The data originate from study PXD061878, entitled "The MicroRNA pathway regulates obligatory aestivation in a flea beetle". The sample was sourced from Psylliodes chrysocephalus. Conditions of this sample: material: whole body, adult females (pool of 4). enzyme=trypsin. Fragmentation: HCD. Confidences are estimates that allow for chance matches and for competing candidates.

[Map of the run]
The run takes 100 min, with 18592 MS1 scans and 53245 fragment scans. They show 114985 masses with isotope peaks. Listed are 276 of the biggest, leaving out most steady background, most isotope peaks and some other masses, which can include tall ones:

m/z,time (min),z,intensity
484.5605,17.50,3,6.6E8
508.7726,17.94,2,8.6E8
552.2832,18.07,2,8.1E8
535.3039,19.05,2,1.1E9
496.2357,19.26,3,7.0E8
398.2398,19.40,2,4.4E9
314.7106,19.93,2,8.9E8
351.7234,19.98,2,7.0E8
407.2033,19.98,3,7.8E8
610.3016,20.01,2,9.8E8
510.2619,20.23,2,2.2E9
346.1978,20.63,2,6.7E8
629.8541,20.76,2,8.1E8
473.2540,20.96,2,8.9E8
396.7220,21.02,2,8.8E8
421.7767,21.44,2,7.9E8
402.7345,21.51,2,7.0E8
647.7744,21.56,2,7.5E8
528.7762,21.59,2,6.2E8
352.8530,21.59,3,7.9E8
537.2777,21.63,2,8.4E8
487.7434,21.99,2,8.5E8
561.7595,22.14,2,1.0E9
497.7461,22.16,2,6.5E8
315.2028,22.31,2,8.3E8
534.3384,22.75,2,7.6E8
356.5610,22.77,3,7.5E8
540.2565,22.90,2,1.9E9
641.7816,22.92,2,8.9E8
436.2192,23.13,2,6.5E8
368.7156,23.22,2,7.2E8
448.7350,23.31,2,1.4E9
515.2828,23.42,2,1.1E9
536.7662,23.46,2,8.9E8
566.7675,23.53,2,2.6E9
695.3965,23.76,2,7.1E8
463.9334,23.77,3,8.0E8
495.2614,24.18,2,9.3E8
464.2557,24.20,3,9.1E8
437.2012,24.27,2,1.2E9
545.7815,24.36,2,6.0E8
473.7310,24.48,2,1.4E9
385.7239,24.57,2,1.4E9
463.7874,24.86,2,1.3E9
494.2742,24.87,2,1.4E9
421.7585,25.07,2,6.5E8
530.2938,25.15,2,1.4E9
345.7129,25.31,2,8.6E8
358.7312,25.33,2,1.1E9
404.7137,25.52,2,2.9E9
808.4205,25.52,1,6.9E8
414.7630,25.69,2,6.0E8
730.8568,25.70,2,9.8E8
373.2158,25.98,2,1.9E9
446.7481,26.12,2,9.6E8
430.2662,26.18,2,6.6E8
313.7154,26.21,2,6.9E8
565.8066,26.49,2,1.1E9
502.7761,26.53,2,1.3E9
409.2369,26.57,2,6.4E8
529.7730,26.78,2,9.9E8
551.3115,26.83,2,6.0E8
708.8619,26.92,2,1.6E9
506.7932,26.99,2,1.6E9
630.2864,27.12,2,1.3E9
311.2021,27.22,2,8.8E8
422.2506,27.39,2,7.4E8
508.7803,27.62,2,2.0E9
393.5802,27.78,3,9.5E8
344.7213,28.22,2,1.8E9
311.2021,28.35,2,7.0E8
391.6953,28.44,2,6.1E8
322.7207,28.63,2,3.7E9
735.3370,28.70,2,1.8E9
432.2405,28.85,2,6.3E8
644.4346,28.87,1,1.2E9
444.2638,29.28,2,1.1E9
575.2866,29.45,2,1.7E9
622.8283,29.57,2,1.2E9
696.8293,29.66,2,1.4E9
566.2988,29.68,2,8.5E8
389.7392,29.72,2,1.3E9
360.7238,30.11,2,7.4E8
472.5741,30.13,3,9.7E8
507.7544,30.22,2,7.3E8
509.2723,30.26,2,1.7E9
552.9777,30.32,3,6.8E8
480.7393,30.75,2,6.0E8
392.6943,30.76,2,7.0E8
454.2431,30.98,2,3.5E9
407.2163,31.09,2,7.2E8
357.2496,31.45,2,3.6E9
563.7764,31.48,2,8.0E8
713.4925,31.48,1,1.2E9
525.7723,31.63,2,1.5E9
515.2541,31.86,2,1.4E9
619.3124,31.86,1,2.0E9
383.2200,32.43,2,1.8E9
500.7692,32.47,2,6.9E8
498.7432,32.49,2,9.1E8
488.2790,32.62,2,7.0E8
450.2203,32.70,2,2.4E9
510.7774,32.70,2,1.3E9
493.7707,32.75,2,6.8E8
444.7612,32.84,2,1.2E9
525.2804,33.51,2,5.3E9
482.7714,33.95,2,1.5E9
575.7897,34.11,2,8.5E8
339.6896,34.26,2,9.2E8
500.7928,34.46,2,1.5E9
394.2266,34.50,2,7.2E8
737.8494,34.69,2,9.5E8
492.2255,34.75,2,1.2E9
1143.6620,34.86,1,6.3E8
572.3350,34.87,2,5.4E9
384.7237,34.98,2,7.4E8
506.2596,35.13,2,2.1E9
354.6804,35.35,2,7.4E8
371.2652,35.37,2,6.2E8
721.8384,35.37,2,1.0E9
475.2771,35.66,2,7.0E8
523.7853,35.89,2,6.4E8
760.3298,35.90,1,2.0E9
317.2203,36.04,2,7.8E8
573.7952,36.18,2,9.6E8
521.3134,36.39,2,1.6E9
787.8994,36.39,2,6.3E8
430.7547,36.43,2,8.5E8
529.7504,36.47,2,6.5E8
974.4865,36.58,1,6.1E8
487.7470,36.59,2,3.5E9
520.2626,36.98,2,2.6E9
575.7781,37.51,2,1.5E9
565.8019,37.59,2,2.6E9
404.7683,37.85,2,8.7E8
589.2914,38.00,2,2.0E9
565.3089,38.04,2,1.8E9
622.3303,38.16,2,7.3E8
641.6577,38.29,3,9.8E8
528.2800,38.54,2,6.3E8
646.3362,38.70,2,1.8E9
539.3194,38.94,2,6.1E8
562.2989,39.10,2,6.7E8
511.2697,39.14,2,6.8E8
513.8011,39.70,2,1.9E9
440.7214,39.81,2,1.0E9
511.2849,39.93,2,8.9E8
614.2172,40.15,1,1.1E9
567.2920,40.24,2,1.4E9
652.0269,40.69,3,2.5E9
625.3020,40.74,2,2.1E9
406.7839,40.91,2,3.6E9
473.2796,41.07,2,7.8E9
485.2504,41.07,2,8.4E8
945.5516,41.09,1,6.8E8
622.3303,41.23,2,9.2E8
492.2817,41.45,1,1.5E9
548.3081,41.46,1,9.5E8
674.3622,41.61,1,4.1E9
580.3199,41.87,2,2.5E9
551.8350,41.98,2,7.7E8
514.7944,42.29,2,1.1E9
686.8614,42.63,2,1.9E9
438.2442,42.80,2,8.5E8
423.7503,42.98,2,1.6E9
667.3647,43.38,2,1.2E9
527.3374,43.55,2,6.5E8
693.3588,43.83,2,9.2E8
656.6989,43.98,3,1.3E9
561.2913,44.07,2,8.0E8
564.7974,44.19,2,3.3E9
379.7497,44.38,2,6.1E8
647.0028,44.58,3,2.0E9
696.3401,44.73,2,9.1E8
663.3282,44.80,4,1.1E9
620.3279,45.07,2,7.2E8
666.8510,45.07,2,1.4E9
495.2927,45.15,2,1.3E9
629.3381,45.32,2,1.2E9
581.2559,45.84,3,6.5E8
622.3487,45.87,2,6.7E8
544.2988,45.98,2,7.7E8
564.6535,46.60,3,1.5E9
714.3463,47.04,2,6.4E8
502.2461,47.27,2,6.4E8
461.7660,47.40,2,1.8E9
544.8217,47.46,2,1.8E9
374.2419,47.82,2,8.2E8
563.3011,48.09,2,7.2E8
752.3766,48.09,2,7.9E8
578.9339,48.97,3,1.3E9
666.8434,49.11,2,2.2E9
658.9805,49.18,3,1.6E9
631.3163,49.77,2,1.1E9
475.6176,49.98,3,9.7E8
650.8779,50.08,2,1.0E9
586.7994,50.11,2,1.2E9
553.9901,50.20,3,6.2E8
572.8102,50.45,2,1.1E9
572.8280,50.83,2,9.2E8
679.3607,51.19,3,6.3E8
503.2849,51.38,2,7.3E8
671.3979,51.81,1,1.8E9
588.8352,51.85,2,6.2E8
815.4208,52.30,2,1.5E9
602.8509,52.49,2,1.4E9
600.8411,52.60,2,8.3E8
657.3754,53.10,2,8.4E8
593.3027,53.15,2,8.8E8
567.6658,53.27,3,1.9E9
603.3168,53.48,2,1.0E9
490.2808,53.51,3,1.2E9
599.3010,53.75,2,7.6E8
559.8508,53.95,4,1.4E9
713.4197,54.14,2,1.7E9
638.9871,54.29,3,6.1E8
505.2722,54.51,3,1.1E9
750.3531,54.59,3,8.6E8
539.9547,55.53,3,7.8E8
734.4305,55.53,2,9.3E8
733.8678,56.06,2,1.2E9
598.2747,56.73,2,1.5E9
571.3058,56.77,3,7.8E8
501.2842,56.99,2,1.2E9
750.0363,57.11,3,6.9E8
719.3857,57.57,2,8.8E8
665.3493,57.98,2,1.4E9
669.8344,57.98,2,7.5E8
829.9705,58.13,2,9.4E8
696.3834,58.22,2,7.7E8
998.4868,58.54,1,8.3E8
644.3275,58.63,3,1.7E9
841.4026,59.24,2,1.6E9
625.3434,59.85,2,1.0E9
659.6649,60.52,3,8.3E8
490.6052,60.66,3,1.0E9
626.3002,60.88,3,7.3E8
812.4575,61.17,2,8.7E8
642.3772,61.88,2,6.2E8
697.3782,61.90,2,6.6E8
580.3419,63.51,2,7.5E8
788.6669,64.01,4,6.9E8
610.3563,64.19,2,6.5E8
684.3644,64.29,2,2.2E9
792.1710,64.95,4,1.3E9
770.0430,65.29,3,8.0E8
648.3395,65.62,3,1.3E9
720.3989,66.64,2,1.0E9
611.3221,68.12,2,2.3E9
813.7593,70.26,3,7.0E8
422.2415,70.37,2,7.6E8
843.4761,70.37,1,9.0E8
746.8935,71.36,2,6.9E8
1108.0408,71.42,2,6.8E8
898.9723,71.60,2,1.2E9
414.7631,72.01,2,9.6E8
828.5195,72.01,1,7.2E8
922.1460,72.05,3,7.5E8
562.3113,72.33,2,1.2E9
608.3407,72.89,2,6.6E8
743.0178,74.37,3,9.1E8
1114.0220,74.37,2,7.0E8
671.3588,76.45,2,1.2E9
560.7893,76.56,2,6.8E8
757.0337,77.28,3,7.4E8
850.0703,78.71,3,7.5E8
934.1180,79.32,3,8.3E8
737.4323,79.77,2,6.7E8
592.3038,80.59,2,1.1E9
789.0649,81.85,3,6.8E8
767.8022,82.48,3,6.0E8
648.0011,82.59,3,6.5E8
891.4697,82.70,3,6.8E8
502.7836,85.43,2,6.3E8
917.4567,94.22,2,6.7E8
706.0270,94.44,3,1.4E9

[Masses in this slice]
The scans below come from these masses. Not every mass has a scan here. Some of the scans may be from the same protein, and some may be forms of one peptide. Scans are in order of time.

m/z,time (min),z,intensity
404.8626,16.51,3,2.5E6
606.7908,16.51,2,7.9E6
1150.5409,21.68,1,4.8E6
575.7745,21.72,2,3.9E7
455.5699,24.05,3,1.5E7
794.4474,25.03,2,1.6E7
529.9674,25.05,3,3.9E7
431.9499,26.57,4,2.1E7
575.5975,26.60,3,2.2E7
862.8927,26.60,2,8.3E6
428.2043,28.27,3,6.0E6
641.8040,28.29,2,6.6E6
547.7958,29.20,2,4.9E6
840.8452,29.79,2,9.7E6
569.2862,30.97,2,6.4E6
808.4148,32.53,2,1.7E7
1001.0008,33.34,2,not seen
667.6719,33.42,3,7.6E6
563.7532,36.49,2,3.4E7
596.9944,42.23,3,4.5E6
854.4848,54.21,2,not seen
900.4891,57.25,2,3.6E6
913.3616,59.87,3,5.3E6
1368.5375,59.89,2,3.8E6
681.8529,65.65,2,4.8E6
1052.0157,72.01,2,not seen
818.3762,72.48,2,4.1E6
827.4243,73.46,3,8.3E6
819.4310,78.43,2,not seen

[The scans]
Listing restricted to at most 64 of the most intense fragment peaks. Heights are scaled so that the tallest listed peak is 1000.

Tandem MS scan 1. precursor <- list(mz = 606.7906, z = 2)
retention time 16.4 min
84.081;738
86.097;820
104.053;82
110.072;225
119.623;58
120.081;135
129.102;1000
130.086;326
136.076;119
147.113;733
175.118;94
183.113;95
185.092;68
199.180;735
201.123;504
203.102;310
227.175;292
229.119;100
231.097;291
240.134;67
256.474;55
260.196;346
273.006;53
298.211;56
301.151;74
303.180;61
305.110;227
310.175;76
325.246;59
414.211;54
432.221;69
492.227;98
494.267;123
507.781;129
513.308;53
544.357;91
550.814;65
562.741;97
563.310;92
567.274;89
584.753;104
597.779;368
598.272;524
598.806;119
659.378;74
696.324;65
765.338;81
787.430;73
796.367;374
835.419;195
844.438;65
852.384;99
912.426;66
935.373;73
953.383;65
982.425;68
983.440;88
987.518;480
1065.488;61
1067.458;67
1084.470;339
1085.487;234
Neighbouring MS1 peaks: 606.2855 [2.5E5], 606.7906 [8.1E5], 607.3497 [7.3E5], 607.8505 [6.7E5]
Labelled peaks:
84.081  Imm-K-NH3
86.097  Imm-L/I
120.081  Imm-F
129.102  y1-H2O
130.086  y1-NH3
147.113  y1
260.196  y2
301.151  b3
563.310  y5
597.779  precursor-H2O^2+
598.272  precursor-NH3^2+
912.426  y8
935.373  b9-H2O
953.383  b9
1067.458  y10-NH3
1084.470  y10
Peptide: KGDFSDDSTLK
Match confidence: very high, 99%

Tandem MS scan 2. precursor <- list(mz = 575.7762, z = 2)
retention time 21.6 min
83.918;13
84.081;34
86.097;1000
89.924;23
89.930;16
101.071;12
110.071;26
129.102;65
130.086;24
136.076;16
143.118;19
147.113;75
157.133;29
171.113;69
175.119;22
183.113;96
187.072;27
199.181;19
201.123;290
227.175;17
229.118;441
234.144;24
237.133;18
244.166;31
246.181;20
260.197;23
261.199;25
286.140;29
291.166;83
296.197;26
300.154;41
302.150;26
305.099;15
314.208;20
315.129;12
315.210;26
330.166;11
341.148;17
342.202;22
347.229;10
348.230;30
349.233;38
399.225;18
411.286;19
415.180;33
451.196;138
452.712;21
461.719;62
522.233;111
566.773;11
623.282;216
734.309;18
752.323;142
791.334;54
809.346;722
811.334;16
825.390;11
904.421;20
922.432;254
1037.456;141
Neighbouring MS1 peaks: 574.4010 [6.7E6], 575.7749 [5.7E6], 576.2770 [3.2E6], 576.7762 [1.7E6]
Labelled peaks:
84.081  Imm-K-NH3
86.097  Imm-L/I
129.102  y1-H2O
130.086  y1-NH3
143.118  IG-CO internal
147.113  y1
171.113  IG internal
187.072  GE internal
201.123  a2
229.118  b2
234.144  y2
286.140  DIG internal
291.166  y3
300.154  IGE internal
314.208  a3
342.202  b3
399.225  b4
415.180  DIGE internal
451.196  y4
452.712  y9-H2O^2+
461.719  y9^2+
522.233  y5
566.773  precursor-H2O^2+
623.282  y6
734.309  y7-H2O
752.323  y7
791.334  y8-H2O
809.346  y8
904.421  y9-H2O
922.432  y9
1037.456  y10
Peptide: LDIGETAC[Carbamidomethyl]GSK
Match confidence: very high, 99%

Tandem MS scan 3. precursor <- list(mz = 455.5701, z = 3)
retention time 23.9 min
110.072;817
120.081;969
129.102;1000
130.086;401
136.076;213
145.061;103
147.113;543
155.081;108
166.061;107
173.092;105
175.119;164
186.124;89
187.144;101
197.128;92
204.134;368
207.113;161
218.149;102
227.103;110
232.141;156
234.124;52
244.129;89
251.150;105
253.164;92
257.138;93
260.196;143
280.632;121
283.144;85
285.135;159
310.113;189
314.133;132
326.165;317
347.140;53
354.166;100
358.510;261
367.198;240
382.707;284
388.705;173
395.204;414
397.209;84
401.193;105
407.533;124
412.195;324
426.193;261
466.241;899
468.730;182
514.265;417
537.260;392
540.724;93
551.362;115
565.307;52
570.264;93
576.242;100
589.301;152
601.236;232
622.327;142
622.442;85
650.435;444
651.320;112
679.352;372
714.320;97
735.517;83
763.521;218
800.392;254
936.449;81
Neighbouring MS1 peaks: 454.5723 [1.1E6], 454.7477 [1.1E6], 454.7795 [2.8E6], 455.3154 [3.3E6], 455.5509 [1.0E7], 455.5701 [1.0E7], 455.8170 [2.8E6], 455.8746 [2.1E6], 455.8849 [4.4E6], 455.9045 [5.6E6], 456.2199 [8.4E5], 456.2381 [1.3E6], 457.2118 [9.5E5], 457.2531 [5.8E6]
Labelled peaks:
120.081  Imm-F
136.076  Imm-Y
175.119  y1
232.141  y2
314.133  PES internal
388.705  y8^2+
395.204  y3
466.241  y4
565.307  y5
589.301  b5
622.327  y6
679.352  y7
800.392  b8
Peptide: KFPESPGGVAYGR
Match confidence: very high, 99%

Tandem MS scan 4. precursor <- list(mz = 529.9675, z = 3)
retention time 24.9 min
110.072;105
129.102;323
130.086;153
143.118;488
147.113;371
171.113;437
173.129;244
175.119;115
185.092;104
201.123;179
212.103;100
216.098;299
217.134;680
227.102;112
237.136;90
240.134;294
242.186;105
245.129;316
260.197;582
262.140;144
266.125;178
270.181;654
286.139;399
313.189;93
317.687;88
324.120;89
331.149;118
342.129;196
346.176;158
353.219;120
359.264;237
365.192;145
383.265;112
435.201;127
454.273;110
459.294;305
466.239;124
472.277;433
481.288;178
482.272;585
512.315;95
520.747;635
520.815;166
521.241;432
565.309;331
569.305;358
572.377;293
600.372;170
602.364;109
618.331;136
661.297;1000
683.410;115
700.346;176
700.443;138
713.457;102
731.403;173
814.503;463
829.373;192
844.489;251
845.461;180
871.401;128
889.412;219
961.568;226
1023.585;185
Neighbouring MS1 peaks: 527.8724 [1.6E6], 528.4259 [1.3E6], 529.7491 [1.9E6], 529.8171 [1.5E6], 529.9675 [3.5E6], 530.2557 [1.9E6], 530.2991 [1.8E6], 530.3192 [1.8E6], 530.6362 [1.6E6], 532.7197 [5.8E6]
Labelled peaks:
110.072  Imm-H
129.102  y1-H2O
130.086  y1-NH3
147.113  y1
173.129  a2
201.123  b2
242.186  y2-H2O
260.197  y2
459.294  y4
565.309  b5
572.377  y5
683.410  y6-NH3
1023.585  y9
Peptide: VTVHQPPEQIAQIK
Match confidence: very high, 99%

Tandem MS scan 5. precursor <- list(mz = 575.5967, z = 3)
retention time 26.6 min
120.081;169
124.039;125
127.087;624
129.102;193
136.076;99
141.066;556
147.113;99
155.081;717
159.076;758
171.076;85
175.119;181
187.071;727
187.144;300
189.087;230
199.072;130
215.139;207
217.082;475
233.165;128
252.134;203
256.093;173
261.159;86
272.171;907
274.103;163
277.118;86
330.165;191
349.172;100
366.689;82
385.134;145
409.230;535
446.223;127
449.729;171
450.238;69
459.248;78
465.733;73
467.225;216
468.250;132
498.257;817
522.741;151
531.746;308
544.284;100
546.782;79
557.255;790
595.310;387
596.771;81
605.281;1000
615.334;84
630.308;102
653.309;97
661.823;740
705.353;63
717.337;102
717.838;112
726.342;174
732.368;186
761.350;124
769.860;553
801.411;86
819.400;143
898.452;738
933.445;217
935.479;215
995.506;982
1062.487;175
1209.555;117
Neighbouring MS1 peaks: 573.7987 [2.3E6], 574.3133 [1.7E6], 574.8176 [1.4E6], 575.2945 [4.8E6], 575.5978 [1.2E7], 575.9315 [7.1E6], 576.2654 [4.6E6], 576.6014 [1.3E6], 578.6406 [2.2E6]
Labelled peaks:
120.081  Imm-F
159.076  a2
175.119  y1
187.071  b2
189.087  ES-CO internal
199.072  ES-H2O internal
217.082  ES internal
233.165  LF-CO internal
256.093  b3-H2O
261.159  LF internal
272.171  y2
274.103  b3
277.118  FE internal
330.165  SEL internal
366.689  y5^2+
385.134  b4-H2O
409.230  y3
467.225  y7^2+
522.741  y8-H2O^2+
531.746  y8^2+
595.310  y4
596.771  y9-NH3^2+
605.281  y9^2+
653.309  y10-NH3^2+
661.823  y10^2+
717.337  y11-H2O^2+
717.838  y11-NH3^2+
726.342  y11^2+
732.368  y5
761.350  y12-NH3^2+
769.860  y12^2+
819.400  y6
933.445  y7
1062.487  y8
1209.555  y9
Peptide: GESELFENSHWHPR
Match confidence: very high, 99%

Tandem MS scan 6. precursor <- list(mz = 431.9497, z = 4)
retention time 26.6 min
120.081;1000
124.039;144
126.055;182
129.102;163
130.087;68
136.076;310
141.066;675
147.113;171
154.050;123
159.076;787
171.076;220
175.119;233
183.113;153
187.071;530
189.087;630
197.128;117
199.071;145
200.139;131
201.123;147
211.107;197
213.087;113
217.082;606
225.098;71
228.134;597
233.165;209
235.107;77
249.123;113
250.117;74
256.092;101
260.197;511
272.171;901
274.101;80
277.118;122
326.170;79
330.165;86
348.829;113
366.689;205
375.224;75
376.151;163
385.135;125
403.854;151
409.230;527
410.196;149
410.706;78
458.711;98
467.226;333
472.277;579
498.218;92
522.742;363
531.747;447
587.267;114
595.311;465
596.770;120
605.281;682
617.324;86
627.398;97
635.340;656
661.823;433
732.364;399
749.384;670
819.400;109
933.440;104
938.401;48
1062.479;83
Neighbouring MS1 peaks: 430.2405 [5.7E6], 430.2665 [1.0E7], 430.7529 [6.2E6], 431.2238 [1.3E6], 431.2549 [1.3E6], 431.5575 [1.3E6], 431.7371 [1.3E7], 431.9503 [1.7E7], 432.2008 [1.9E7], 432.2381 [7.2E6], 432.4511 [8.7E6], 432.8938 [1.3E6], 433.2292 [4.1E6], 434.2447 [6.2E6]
The same neutral mass as scan 5, at another charge and at about the same time. Shared peaks include that scan's y5^2+, y6, y7, y7^2+, y8, y8^2+, y9^2+ and y10^2+.
Labelled peaks:
120.081  Imm-F
159.076  a2
175.119  y1
187.071  b2
189.087  ES-CO internal
199.071  ES-H2O internal
217.082  ES internal
225.098  SH internal
249.123  FE-CO internal
256.092  b3-H2O
272.171  y2
274.101  b3
277.118  FE internal
330.165  SEL internal
366.689  y5^2+
385.135  b4-H2O
403.854  y9^3+
409.230  y3
458.711  y7-NH3^2+
467.226  y7^2+
498.218  b5-H2O
522.742  y8-H2O^2+
531.747  y8^2+
595.311  y4
596.770  y9-NH3^2+
605.281  y9^2+
661.823  y10^2+
732.364  y5
819.400  y6
933.440  y7
1062.479  y8
Peptide: GESELFENSHWHPR
Match confidence: very high, 99%
Apparently also in the isolation window: INYPDIK (2+, m/z 431.74): y1 147.113, b2 228.134, y2 260.197, y3 375.224, y4 472.277, y5 635.340, y6 749.384

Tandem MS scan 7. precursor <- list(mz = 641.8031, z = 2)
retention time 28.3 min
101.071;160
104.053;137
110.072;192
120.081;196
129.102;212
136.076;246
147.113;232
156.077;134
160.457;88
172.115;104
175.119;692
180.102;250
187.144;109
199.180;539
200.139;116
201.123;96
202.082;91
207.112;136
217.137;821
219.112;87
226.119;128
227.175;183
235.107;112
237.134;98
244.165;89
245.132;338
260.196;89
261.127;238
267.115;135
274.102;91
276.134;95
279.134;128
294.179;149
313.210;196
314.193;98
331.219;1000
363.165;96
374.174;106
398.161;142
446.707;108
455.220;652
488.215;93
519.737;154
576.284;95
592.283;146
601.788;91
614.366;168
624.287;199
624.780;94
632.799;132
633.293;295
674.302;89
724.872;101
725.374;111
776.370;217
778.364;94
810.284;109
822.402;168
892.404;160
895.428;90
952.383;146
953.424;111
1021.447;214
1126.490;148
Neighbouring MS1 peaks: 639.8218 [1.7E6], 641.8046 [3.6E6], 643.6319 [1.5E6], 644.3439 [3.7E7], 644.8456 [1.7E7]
Labelled peaks:
104.053  Imm-M
136.076  Imm-Y
175.119  y1
217.137  a2
245.132  b2
313.210  y2-H2O
314.193  y2-NH3
331.219  y2
374.174  b3
446.707  y6-NH3^2+
455.220  y6^2+
488.215  b4
519.737  y7^2+
576.284  y8^2+
592.283  y4-NH3
632.799  precursor-H2O^2+
633.293  precursor-NH3^2+
674.302  b5
778.364  y5-NH3
892.404  y6-NH3
952.383  b7
1021.447  y7-NH3
Peptide: MLENWYDRR
Match confidence: very high, 99%

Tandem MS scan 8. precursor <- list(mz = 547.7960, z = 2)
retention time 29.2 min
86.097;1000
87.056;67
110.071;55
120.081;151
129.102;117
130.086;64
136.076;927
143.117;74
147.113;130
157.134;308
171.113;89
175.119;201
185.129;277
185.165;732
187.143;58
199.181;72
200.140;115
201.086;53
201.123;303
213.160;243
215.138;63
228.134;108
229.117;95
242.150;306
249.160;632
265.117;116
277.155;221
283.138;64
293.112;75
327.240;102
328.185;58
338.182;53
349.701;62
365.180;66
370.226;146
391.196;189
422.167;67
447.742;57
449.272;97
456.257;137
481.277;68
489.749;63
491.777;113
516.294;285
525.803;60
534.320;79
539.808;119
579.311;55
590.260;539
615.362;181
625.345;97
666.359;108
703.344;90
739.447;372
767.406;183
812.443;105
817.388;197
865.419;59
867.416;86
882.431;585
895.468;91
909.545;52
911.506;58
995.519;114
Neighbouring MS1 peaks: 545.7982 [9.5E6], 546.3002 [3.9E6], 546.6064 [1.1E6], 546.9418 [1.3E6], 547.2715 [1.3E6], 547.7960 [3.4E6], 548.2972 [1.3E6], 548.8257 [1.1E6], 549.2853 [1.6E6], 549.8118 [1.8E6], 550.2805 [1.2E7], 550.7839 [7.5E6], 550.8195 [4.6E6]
Labelled peaks:
86.097  Imm-L/I
136.076  Imm-Y
175.119  y1
185.165  a2
213.160  b2
328.185  b3
338.182  y2
489.749  y8-NH3^2+
666.359  y5
767.406  y6
882.431  y7
995.519  y8
Peptide: VLDTSQIYR
Match confidence: very high, 99%

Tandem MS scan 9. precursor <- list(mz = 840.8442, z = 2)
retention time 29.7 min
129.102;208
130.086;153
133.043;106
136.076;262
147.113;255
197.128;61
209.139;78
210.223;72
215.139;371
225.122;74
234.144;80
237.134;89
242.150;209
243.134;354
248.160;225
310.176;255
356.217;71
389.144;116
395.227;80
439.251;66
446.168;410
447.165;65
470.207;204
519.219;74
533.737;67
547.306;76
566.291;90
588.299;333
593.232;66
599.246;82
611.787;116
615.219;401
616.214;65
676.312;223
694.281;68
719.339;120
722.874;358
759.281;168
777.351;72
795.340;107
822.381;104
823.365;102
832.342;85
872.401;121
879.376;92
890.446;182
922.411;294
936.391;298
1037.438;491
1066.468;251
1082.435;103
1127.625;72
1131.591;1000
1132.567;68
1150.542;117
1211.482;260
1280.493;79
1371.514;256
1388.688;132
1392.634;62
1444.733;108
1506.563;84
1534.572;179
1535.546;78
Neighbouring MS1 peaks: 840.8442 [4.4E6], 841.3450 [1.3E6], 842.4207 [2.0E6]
Labelled peaks:
129.102  y1-H2O
130.086  y1-NH3
133.043  Imm-C(cam)
136.076  Imm-Y
147.113  y1
310.176  y2
470.207  y3
533.737  y8^2+
599.246  y4
611.787  y9^2+
615.219  b5
676.312  y10^2+
759.281  y5
832.342  precursor-NH3^2+
922.411  b8
1066.468  y8
1082.435  b9
1211.482  b10
1371.514  b11
1534.572  b12
Peptide: C[Pyro-carbamidomethyl]GEERPPIC[Carbamidomethyl]EC[Carbamidomethyl]YK
Match confidence: moderate, 70%
Runners-up: another sequence or form (very low, 30%)

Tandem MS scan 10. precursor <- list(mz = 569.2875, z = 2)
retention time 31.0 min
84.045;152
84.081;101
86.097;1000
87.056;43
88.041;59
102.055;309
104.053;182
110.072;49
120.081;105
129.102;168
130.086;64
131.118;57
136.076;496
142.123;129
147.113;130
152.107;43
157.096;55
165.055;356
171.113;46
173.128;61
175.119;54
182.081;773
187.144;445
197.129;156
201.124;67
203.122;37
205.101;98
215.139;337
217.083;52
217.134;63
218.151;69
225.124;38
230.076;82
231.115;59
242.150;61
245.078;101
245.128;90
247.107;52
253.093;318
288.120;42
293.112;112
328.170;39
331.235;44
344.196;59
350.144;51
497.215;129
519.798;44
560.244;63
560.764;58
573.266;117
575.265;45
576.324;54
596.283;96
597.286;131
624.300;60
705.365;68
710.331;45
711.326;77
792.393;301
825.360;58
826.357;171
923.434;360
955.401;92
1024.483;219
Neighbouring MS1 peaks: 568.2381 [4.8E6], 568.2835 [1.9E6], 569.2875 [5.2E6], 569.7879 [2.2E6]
Labelled peaks:
84.045  Imm-E-H2O
84.081  Imm-K-NH3
86.097  Imm-L/I
87.056  Imm-N
102.055  Imm-E
104.053  Imm-M
129.102  y1-H2O
130.086  y1-NH3
147.113  y1
187.144  a2
197.129  b2-H2O
201.124  y2-NH3
215.139  b2
218.151  y2
328.170  b3-H2O
331.235  y3
576.324  y5
705.365  y6
792.393  y7
923.434  y8
1024.483  y9
Peptide: ITMSENMLAK
Match confidence: very high, 99%

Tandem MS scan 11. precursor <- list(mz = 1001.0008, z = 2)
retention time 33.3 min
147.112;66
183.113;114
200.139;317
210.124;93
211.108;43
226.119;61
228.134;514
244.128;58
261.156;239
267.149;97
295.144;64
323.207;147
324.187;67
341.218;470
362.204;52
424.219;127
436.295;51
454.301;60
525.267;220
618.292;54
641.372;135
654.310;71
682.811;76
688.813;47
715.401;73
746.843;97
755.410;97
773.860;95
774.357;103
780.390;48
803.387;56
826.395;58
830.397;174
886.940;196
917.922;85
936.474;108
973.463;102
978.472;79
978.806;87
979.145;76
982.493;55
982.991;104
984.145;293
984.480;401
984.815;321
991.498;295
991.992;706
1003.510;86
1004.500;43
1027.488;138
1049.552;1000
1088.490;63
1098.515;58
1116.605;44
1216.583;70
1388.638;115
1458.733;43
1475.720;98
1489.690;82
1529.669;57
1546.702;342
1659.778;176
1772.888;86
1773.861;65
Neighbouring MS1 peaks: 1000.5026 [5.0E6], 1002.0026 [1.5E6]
Labelled peaks:
147.112  y1
200.139  a2
210.124  b2-H2O
211.108  b2-NH3
228.134  b2
244.128  y2-NH3
261.156  y2
323.207  b3-H2O
341.218  b3
424.219  y3
436.295  b4-H2O
454.301  b4
525.267  y4
654.310  y5
773.860  y14^2+
774.357  y14^2+ iso1
780.390  b15-NH3^2+
826.395  y7
830.397  y15^2+
886.940  y16^2+
936.474  y17^2+
973.463  y8
991.498  precursor-H2O^2+
991.992  precursor-NH3^2+
1088.490  y9
1216.583  y10
1388.638  y12
1489.690  y13
1529.669  y14-NH3
1546.702  y14
1659.778  y15
Peptide: QVIIGTGDKDFATETYNK as its M+1 isotope
Match confidence: very high, 99%

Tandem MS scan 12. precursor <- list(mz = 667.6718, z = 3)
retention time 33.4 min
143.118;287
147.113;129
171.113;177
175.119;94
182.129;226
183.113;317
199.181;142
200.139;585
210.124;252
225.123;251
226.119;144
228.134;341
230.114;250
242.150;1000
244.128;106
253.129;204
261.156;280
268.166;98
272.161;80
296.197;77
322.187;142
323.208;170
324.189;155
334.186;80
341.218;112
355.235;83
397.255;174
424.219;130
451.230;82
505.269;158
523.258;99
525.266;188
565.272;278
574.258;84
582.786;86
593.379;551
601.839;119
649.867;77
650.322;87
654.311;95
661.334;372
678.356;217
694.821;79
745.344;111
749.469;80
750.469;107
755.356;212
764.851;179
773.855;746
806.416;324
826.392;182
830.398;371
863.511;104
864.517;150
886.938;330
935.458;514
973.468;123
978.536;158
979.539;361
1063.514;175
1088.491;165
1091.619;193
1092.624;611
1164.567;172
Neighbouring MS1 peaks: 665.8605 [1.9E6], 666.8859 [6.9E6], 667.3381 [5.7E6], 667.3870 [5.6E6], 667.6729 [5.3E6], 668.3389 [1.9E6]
Labelled peaks:
147.113  y1
200.139  a2
210.124  b2-H2O
228.134  b2
244.128  y2-NH3
261.156  y2
272.161  IGT internal
323.208  b3-H2O
324.189  b3-NH3
341.218  b3
424.219  y3
505.269  b10-H2O^2+
525.266  y4
654.311  y5
661.334  precursor-H2O^3+
694.821  y12^2+
745.344  y13^2+
755.356  y6
764.851  y14-H2O^2+
773.855  y14^2+
826.392  y7
830.398  y15^2+
886.938  y16^2+
973.468  y8
1088.491  y9
Peptide: QVIIGTGDKDFATETYNK as its M+1 isotope
Match confidence: very high, 99%

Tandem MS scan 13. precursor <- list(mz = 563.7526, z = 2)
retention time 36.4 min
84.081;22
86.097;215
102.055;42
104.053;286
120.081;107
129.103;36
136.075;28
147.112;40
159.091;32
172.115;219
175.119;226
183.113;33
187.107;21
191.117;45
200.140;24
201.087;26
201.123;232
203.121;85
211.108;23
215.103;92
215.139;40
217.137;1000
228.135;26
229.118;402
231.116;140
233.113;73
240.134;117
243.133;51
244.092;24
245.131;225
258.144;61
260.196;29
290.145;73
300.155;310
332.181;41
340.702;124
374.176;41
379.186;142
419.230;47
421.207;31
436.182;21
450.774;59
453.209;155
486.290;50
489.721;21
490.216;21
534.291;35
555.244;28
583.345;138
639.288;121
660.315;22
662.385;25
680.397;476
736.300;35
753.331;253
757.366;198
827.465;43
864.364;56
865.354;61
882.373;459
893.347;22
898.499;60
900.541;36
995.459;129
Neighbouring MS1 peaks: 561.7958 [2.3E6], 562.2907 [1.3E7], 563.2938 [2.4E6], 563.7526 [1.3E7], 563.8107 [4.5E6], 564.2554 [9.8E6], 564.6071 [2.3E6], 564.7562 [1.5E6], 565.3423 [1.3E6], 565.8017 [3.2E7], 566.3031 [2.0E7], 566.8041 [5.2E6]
Against scan 7, the neutral mass is about 156.10 Da lighter. Shared peaks include that scan's b2, b3 and y1.
Labelled peaks:
86.097  Imm-L/I
102.055  Imm-E
104.053  Imm-M
136.075  Imm-Y
159.091  Imm-W
175.119  y1
215.139  LE-CO internal
217.137  a2
243.133  LE internal
244.092  EN internal
245.131  b2
290.145  y2
374.176  b3
436.182  y3-NH3
453.209  y3
489.721  y7-NH3^2+
555.244  precursor-NH3^2+
639.288  y4
736.300  y5-NH3
753.331  y5
864.364  y6-H2O
865.354  y6-NH3
882.373  y6
995.459  y7
Peptide: MLENWYDR
Match confidence: very high, 99%
Apparently also in the isolation window: VEAFPPPEIK (2+, m/z 563.81): y1 147.112, b2 229.118, y2 260.196, b3 300.155, y4 486.290, y5 583.345, y6 680.397, y7 827.465, y8 898.499

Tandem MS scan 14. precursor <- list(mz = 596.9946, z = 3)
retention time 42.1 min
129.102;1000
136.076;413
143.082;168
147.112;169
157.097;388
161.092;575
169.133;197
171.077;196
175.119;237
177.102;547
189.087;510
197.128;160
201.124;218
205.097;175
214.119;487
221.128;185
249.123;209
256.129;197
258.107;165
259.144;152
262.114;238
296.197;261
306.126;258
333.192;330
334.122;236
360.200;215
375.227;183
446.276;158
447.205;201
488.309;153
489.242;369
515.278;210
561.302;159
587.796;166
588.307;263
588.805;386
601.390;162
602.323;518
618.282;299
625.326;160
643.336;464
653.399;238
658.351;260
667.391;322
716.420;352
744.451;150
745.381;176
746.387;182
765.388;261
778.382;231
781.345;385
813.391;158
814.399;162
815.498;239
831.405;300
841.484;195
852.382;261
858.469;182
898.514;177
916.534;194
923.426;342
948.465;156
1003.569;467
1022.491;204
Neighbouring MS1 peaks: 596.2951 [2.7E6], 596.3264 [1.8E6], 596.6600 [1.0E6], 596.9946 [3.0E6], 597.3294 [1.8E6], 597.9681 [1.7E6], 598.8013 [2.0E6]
Labelled peaks:
136.076  Imm-Y
175.119  y1
360.200  y3
375.227  b7-NH3^2+
489.242  y4
618.282  y5
653.399  b6
781.345  y6
852.382  y7
923.426  y8
1022.491  y9
Peptide: TKPVNLIVAAYEEGQR as its M+1 isotope
Match confidence: very high, 99%

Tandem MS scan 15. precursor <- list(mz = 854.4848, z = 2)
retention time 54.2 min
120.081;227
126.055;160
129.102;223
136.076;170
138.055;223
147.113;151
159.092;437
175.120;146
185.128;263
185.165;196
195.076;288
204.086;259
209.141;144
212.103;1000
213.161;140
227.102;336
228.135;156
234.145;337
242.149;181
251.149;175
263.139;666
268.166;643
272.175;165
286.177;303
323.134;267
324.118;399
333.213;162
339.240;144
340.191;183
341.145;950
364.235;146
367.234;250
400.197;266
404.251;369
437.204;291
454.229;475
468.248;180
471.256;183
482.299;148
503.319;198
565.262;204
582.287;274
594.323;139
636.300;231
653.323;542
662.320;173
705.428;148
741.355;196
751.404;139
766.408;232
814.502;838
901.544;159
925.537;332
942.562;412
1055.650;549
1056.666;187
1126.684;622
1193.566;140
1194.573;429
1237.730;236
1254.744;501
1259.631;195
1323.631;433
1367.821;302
Labelled peaks:
129.102  y1-H2O
147.113  y1
185.128  AI internal
185.165  LV-CO internal
195.076  b2-NH3
212.103  b2
213.161  LV internal
227.102  PE internal
234.145  y2
242.149  LQ internal
323.134  b3-H2O
324.118  b3-NH3
333.213  y3
341.145  b3
404.251  y4
437.204  b4-NH3
454.229  b4
468.248  PELQ internal
482.299  PTLVA internal
503.319  y5
565.262  b5-NH3
582.287  b5
636.300  b6-NH3
653.323  b6
766.408  b7
814.502  y8
925.537  y9-NH3
942.562  y9
1055.650  y10
1126.684  y11
1254.744  y12
1367.821  y13
Peptide: NPELQAIQPTLVAVSK
Match confidence: very high, 99%

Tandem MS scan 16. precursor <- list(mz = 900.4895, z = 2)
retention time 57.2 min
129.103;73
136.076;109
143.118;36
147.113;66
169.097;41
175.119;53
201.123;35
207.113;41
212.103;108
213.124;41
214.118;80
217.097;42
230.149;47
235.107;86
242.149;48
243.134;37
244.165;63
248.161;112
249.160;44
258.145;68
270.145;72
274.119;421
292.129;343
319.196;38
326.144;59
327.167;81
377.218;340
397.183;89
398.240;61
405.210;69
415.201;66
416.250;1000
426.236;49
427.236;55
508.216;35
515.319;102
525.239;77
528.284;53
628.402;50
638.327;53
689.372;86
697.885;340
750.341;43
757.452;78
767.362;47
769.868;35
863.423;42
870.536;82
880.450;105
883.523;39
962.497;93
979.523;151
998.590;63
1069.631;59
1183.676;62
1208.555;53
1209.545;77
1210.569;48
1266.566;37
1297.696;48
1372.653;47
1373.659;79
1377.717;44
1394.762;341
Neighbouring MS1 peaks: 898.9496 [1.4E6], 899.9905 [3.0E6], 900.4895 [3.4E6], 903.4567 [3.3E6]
Labelled peaks:
129.103  y1-H2O
147.113  y1
169.097  PA internal
207.113  a2
212.103  PN internal
217.097  b2-H2O
230.149  y2-H2O
235.107  b2
242.149  QL internal
243.134  LE internal
248.161  y2
258.145  SGL internal
270.145  PAT internal
274.119  b3-H2O
292.129  b3
319.196  y3
326.144  PNN internal
377.218  a4
397.183  PNNA internal
398.240  y4-H2O
405.210  b4
416.250  y4
515.319  y5
525.239  PNNAQ internal
628.402  y6
638.327  PNNAQL internal
689.372  y13-NH3^2+
697.885  y13^2+
757.452  y7
870.536  y8
998.590  y9
1069.631  y10
1183.676  y11
1297.696  y12
1377.717  y13-NH3
1394.762  y13
Peptide: FSGLPNNAQLELVPATK as its M+1 isotope
Match confidence: very high, 99%

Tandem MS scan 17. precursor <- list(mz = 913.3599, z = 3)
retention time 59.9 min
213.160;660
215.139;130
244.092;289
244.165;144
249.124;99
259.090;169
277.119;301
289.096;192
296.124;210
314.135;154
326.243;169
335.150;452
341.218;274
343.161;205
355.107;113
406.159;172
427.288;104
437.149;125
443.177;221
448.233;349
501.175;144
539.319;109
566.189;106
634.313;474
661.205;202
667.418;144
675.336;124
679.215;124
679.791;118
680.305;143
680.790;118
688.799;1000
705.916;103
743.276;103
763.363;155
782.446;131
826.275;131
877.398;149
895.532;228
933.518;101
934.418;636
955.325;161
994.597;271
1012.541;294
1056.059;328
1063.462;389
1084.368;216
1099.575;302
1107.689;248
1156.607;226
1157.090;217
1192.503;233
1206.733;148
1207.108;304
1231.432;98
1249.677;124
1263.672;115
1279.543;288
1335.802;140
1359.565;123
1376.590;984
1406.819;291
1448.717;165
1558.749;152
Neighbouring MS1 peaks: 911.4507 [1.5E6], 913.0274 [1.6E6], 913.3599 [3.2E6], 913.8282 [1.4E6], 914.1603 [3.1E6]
Labelled peaks:
244.092  NE internal
249.124  FE-CO internal
259.090  EE internal
277.119  FE internal
289.096  C[Carbamidomethyl]Q internal
296.124  EPS-H2O internal
314.135  EPS internal
335.150  y2
406.159  FEE internal
437.149  C[Carbamidomethyl]FE internal
443.177  EPSE internal
448.233  y3
501.175  b4-H2O
566.189  C[Carbamidomethyl]FEE internal
634.313  y4
661.205  b5-H2O
679.215  b5
679.791  y11-H2O^2+
688.799  y11^2+
763.363  y5
877.398  y6
934.418  y7
955.325  b7
1063.462  y8
1084.368  b8
1192.503  y9
1231.432  b9
1279.543  y10
1359.565  y11-NH3
1376.590  y11
Peptide: ETC[Carbamidomethyl]QC[Carbamidomethyl]FEEFEPSEEGNEWIC[Carbamidomethyl]R as its M+2 isotope
Match confidence: very high, 99%

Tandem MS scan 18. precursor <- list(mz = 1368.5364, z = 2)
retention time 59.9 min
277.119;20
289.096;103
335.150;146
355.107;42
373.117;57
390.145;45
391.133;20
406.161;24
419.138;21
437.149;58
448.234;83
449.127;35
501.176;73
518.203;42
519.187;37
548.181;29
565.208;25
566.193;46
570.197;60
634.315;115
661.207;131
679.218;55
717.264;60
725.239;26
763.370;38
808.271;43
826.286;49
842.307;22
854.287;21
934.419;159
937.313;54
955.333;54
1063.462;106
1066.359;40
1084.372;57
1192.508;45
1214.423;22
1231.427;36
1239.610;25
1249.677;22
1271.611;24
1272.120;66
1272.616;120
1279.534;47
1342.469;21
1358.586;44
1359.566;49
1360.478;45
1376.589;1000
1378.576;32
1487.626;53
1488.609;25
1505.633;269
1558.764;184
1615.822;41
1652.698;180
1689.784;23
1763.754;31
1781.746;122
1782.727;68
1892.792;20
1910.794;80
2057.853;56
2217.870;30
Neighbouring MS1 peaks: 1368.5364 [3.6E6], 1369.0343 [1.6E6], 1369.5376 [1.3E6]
Labelled peaks:
277.119  FE internal
289.096  C[Carbamidomethyl]Q internal
335.150  y2
373.117  b3-H2O
390.145  TC[Carbamidomethyl]Q internal
391.133  b3
406.161  FEE internal
419.138  C[Carbamidomethyl]FE-H2O internal
437.149  C[Carbamidomethyl]FE internal
448.234  y3
449.127  C[Carbamidomethyl]QC[Carbamidomethyl] internal
501.176  b4-H2O
519.187  b4
565.208  QC[Carbamidomethyl]FE internal
566.193  C[Carbamidomethyl]FEE internal
634.315  y4
661.207  b5-H2O
679.218  b5
808.271  b6-H2O
826.286  b6
934.419  y7
937.313  b7-H2O
955.333  b7
1063.462  y8
1066.359  b8-H2O
1084.372  b8
1192.508  y9
1214.423  b9-NH3
1279.534  y10
1342.469  b10-H2O
1358.586  y11-H2O
1359.566  y11-NH3
1360.478  b10
1376.589  y11
1487.626  y12-H2O
1488.609  y12-NH3
1505.633  y12
1652.698  y13
1781.746  y14
1892.792  y15-H2O
1910.794  y15
2057.853  y16
2217.870  y17
Peptide: ETC[Carbamidomethyl]QC[Carbamidomethyl]FEEFEPSEEGNEWIC[Carbamidomethyl]R
Match confidence: very high, 99%

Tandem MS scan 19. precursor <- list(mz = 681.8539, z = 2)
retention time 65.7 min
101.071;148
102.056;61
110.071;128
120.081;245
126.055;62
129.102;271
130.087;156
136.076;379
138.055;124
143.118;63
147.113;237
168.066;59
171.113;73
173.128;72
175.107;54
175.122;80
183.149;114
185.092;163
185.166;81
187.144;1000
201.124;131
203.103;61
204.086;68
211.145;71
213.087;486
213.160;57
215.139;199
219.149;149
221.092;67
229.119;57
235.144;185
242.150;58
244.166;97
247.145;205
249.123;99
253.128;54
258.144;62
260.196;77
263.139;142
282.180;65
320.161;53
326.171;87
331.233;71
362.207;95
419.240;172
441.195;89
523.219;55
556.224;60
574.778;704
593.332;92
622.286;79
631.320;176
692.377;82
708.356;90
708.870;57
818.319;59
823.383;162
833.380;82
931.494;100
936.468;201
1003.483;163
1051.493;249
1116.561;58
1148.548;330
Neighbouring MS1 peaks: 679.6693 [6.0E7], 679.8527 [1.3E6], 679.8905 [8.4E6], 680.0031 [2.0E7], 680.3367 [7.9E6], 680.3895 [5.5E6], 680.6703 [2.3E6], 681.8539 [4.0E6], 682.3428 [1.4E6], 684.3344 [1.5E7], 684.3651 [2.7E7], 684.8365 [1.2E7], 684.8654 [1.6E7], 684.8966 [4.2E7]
Labelled peaks:
120.081  Imm-F
175.122  y1
219.149  a2
247.145  b2
419.240  y3
631.320  y5
833.380  y7
1003.483  y9
1116.561  y10
Peptide: VFIGLSDPDPFR
Match confidence: moderate, 75%
Runners-up: another sequence or form (very low, 25%)

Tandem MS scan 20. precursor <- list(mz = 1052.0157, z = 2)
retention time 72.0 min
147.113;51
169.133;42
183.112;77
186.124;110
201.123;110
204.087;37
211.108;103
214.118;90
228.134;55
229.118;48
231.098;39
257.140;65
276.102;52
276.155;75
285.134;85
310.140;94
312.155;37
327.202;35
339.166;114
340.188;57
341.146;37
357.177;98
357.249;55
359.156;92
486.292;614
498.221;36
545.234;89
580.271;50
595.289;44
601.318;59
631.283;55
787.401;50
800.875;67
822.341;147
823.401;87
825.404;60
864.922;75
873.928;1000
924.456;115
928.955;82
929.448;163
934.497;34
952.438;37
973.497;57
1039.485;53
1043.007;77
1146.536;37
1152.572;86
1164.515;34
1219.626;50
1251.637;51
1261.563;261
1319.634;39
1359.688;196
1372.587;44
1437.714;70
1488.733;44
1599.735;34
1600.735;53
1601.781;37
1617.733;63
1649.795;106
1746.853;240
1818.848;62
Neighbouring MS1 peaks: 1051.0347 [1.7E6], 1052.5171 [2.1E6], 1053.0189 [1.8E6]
Labelled peaks:
147.113  y1
201.123  a2
211.108  b2-H2O
228.134  VQ internal
229.118  b2
276.155  y2
310.140  PPD internal
339.166  b3-H2O
340.188  PLE internal
357.177  b3
486.292  y4
595.289  PPDWV internal
601.318  y5
787.401  y6
825.404  y13^2+
864.922  y14-H2O^2+
873.928  y14^2+
924.456  y7
928.955  y15-H2O^2+
929.448  y15-NH3^2+
1039.485  y8
1043.007  precursor-H2O^2+
1152.572  y9
1251.637  y10
1437.714  y11
1599.735  b13-H2O
1600.735  b13-H2O iso1
1617.733  b13
1649.795  y13
1746.853  y14
Peptide: EVQPPDWVLDHWDPLEK
Match confidence: very high, 99%
Apparently also in the isolation window: GM[Oxidation]ALNLEPDNVGVVVFGNDK (2+, m/z 1052.52): b3 276.102, y5 580.271, y9 934.497, y13 1359.688, y14 1488.733

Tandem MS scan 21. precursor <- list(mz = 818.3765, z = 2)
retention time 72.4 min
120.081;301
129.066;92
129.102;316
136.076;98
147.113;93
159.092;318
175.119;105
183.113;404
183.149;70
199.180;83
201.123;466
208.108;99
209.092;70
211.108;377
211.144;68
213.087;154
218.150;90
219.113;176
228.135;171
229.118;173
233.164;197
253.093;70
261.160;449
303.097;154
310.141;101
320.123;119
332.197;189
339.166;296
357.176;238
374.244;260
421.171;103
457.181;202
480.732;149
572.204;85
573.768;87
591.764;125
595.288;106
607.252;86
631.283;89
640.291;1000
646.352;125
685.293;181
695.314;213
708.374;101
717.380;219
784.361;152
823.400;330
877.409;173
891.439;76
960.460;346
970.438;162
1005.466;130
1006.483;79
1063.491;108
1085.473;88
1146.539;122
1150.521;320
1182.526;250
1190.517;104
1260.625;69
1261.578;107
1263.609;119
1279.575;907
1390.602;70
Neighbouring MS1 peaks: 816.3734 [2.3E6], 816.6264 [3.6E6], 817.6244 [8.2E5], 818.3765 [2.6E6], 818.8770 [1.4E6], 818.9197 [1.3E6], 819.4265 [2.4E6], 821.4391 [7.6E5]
Compared with scan 20, this peptide measures about 467.28 Da lighter. Shared peaks include scan 20's b2 and b3. Shifted by that mass: scan 20's y6 to 320.123 (y2 here), y7 to 457.181 (y3 here), y8 to 572.204 (y4 here), y9 to 685.293 (y5 here), y10 to 784.361 (y6 here).
Labelled peaks:
159.092  Imm-W
201.123  a2
211.108  b2-H2O
213.087  PD internal
228.135  VQ internal
229.118  b2
253.093  DH internal
310.141  PPD internal
320.123  y2
339.166  b3-H2O
357.176  b3
457.181  y3
572.204  y4
591.764  y9^2+
595.288  PPDWV internal
631.283  y10-H2O^2+
640.291  y10^2+
685.293  y5
695.314  y11-H2O^2+
708.374  PPDWVL internal
784.361  y6
970.438  y7
1085.473  y8
1182.526  y9
1279.575  y10
1390.602  y11-NH3
Peptide: EVQPPDWVLDHWD
Match confidence: very high, 99%

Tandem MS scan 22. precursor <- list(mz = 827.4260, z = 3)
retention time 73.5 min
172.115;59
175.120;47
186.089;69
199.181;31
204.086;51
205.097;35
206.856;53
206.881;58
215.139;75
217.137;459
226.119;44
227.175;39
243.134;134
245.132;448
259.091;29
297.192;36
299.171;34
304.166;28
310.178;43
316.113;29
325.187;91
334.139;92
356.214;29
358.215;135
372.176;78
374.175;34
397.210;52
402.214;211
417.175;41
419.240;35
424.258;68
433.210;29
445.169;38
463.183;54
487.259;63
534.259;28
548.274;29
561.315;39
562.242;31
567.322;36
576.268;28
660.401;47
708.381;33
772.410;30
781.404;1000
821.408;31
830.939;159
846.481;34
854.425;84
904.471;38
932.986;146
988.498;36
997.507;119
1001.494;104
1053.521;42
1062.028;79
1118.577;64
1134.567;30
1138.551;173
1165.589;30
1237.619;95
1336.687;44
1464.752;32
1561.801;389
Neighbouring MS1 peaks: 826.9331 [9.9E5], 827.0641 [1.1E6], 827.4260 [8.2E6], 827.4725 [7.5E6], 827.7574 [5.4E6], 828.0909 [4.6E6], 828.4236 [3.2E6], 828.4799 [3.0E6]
Labelled peaks:
199.181  LL-CO internal
205.097  GF internal
215.139  LE-CO internal
217.137  a2
226.119  PGA internal
227.175  LL internal
243.134  LE internal
245.132  b2
259.091  EE internal
304.166  GFV internal
310.178  y2
316.113  EEG internal
325.187  VPGA internal
334.139  EGF internal
358.215  b3
372.176  LEE internal
397.210  y3
424.258  PGAVV internal
433.210  EGFV internal
463.183  EEGF internal
487.259  b4
561.315  PGAVVH internal
567.322  y5
772.410  y15-H2O^2+
781.404  y15^2+
821.408  precursor-H2O^3+
830.939  y16^2+
854.425  y8
904.471  y17^2+
932.986  y18^2+
988.498  y19-H2O^2+
997.507  y19^2+
1001.494  y9
1053.521  y20-NH3^2+
1062.028  y20^2+
1118.577  y21^2+
1138.551  y10
1237.619  y11
1336.687  y12
1464.752  y14
1561.801  y15
Peptide: MLLEEGFVPGAVVHFGTEGLSYK
Match confidence: very high, 99%

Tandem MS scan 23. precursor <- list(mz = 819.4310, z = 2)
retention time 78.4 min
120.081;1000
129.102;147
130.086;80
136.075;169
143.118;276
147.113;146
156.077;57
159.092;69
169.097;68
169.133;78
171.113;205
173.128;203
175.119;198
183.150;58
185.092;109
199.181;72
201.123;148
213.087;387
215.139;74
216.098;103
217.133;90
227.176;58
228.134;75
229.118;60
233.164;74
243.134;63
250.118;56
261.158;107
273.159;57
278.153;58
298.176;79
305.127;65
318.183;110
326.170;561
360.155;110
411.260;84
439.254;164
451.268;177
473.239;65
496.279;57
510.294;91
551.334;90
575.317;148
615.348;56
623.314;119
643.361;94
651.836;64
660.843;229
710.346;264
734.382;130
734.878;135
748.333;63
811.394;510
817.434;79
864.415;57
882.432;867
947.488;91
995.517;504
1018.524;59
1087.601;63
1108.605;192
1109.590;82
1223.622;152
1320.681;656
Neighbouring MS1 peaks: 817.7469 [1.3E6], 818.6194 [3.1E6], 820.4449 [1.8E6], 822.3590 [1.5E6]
Labelled peaks:
120.081  Imm-F
136.075  Imm-Y
143.118  a2
171.113  b2
175.119  y1
185.092  PD-CO internal
199.181  LL-CO internal
201.123  DL-CO internal
213.087  PD internal
227.176  LL internal
229.118  DL internal
233.164  IF-CO internal
261.158  IF internal
318.183  b3
326.170  PDL internal
360.155  FPD internal
439.254  PDLL internal
451.268  y3
473.239  IFPD internal
510.294  PDLLA internal
623.314  y5
651.836  y12-H2O^2+
660.843  y12^2+
710.346  y6
734.382  y13^2+
734.878  y13^2+ iso1
811.394  y7
864.415  y8-H2O
882.432  y8
995.517  y9
1108.605  y10
1223.622  y11
1320.681  y12
Peptide: GIFPDLLATSGDYLR
Match confidence: very high, 99%

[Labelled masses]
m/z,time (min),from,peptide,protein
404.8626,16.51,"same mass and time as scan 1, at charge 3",KGDFSDDSTLK,Uncharacterized protein (A0A9P0GDR3)
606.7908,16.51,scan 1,KGDFSDDSTLK,Uncharacterized protein (A0A9P0GDR3)
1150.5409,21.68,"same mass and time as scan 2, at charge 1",LDIGETAC[Carbamidomethyl]GSK,Uncharacterized protein (A0A9P0DAU8)
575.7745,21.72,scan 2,LDIGETAC[Carbamidomethyl]GSK,Uncharacterized protein (A0A9P0DAU8)
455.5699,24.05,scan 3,KFPESPGGVAYGR,NADH dehydrogenase [ubiquinone] 1 beta subcomplex subunit 9 (A0A9P0DBY4)
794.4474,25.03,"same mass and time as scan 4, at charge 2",VTVHQPPEQIAQIK,Uncharacterized protein (A0A9P0GDR3)
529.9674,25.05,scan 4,VTVHQPPEQIAQIK,Uncharacterized protein (A0A9P0GDR3)
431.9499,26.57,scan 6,GESELFENSHWHPR,NADH dehydrogenase [ubiquinone] 1 beta subcomplex subunit 9 (A0A9P0DBY4)
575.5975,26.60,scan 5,GESELFENSHWHPR,NADH dehydrogenase [ubiquinone] 1 beta subcomplex subunit 9 (A0A9P0DBY4)
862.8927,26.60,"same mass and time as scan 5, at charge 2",GESELFENSHWHPR,NADH dehydrogenase [ubiquinone] 1 beta subcomplex subunit 9 (A0A9P0DBY4)
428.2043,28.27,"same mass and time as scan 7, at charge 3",MLENWYDRR,NADH dehydrogenase [ubiquinone] 1 beta subcomplex subunit 9 (A0A9P0DBY4)
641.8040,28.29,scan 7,MLENWYDRR,NADH dehydrogenase [ubiquinone] 1 beta subcomplex subunit 9 (A0A9P0DBY4)
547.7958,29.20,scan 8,VLDTSQIYR,UBX domain-containing protein (A0A9P0CLW7)
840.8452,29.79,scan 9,C[Pyro-carbamidomethyl]GEERPPIC[Carbamidomethyl]EC[Carbamidomethyl]YK (uncertain),"Uncharacterized protein (A0A9P0DAU8), if the peptide is right"
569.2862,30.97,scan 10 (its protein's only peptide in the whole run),ITMSENMLAK,Serine incorporator (A0A9P0CEH7) (rests on one peptide)
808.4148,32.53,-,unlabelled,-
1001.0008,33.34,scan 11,QVIIGTGDKDFATETYNK as its M+1 isotope,Uncharacterized protein (A0A9P0GDR3)
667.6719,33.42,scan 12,QVIIGTGDKDFATETYNK as its M+1 isotope,Uncharacterized protein (A0A9P0GDR3)
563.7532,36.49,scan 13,MLENWYDR,NADH dehydrogenase [ubiquinone] 1 beta subcomplex subunit 9 (A0A9P0DBY4)
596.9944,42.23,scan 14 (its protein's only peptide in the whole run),TKPVNLIVAAYEEGQR as its M+1 isotope,Pyridoxal phosphate homeostasis protein (A0A9P0D9E5) (rests on one peptide)
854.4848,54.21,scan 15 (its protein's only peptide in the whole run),NPELQAIQPTLVAVSK,Pyridoxal phosphate homeostasis protein (A0A9P0D9E5) (rests on one peptide)
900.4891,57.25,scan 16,FSGLPNNAQLELVPATK as its M+1 isotope,UBX domain-containing protein (A0A9P0CLW7)
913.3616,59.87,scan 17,ETC[Carbamidomethyl]QC[Carbamidomethyl]FEEFEPSEEGNEWIC[Carbamidomethyl]R as its M+2 isotope,Uncharacterized protein (A0A9P0DAU8)
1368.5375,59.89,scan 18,ETC[Carbamidomethyl]QC[Carbamidomethyl]FEEFEPSEEGNEWIC[Carbamidomethyl]R,Uncharacterized protein (A0A9P0DAU8)
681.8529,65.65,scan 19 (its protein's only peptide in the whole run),VFIGLSDPDPFR (uncertain),"Dynein axonemal intermediate chain 4 (A0A9P0GLH4), if the peptide is right (rests on one peptide)"
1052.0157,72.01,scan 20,EVQPPDWVLDHWDPLEK,NADH dehydrogenase [ubiquinone] 1 beta subcomplex subunit 9 (A0A9P0DBY4)
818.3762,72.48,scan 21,EVQPPDWVLDHWD,NADH dehydrogenase [ubiquinone] 1 beta subcomplex subunit 9 (A0A9P0DBY4)
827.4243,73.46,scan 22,MLLEEGFVPGAVVHFGTEGLSYK,UBX domain-containing protein (A0A9P0CLW7)
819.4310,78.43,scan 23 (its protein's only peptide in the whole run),GIFPDLLATSGDYLR,DDB1- and CUL4-associated factor 7 (A0A9P0D6S5) (rests on one peptide)

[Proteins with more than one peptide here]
- Scans 1, 4, 11 and 12: 3 peptides of Uncharacterized protein (PSYICH_LOCUS7376, A0A9P0GDR3). These scans cover residues 125-138, 160-170 and 196-213 of its 341 residues.
- Scans 2, 17 and 18: 2 peptides of Uncharacterized protein (PSYICH_LOCUS15621, A0A9P0DAU8). These scans cover residues 26-46 and 75-85 of its 206 residues. Scan 9 may belong here too.
- Scans 3, 5, 6, 7, 13, 20 and 21: 6 peptides of NADH dehydrogenase [ubiquinone] 1 beta subcomplex subunit 9 (PSYICH_LOCUS13901, A0A9P0DBY4). These scans cover residues 25-33 and 66-109 of its 143 residues.
- Scans 8, 16 and 22: 3 peptides of UBX domain-containing protein (PSYICH_LOCUS7809, A0A9P0CLW7). These scans cover residues 52-77 and 444-466 of its 554 residues.
- Scans 14 and 15: 2 peptides of Pyridoxal phosphate homeostasis protein (PSYICH_LOCUS14875, A0A9P0D9E5). These scans cover residues 38-69 of its 264 residues.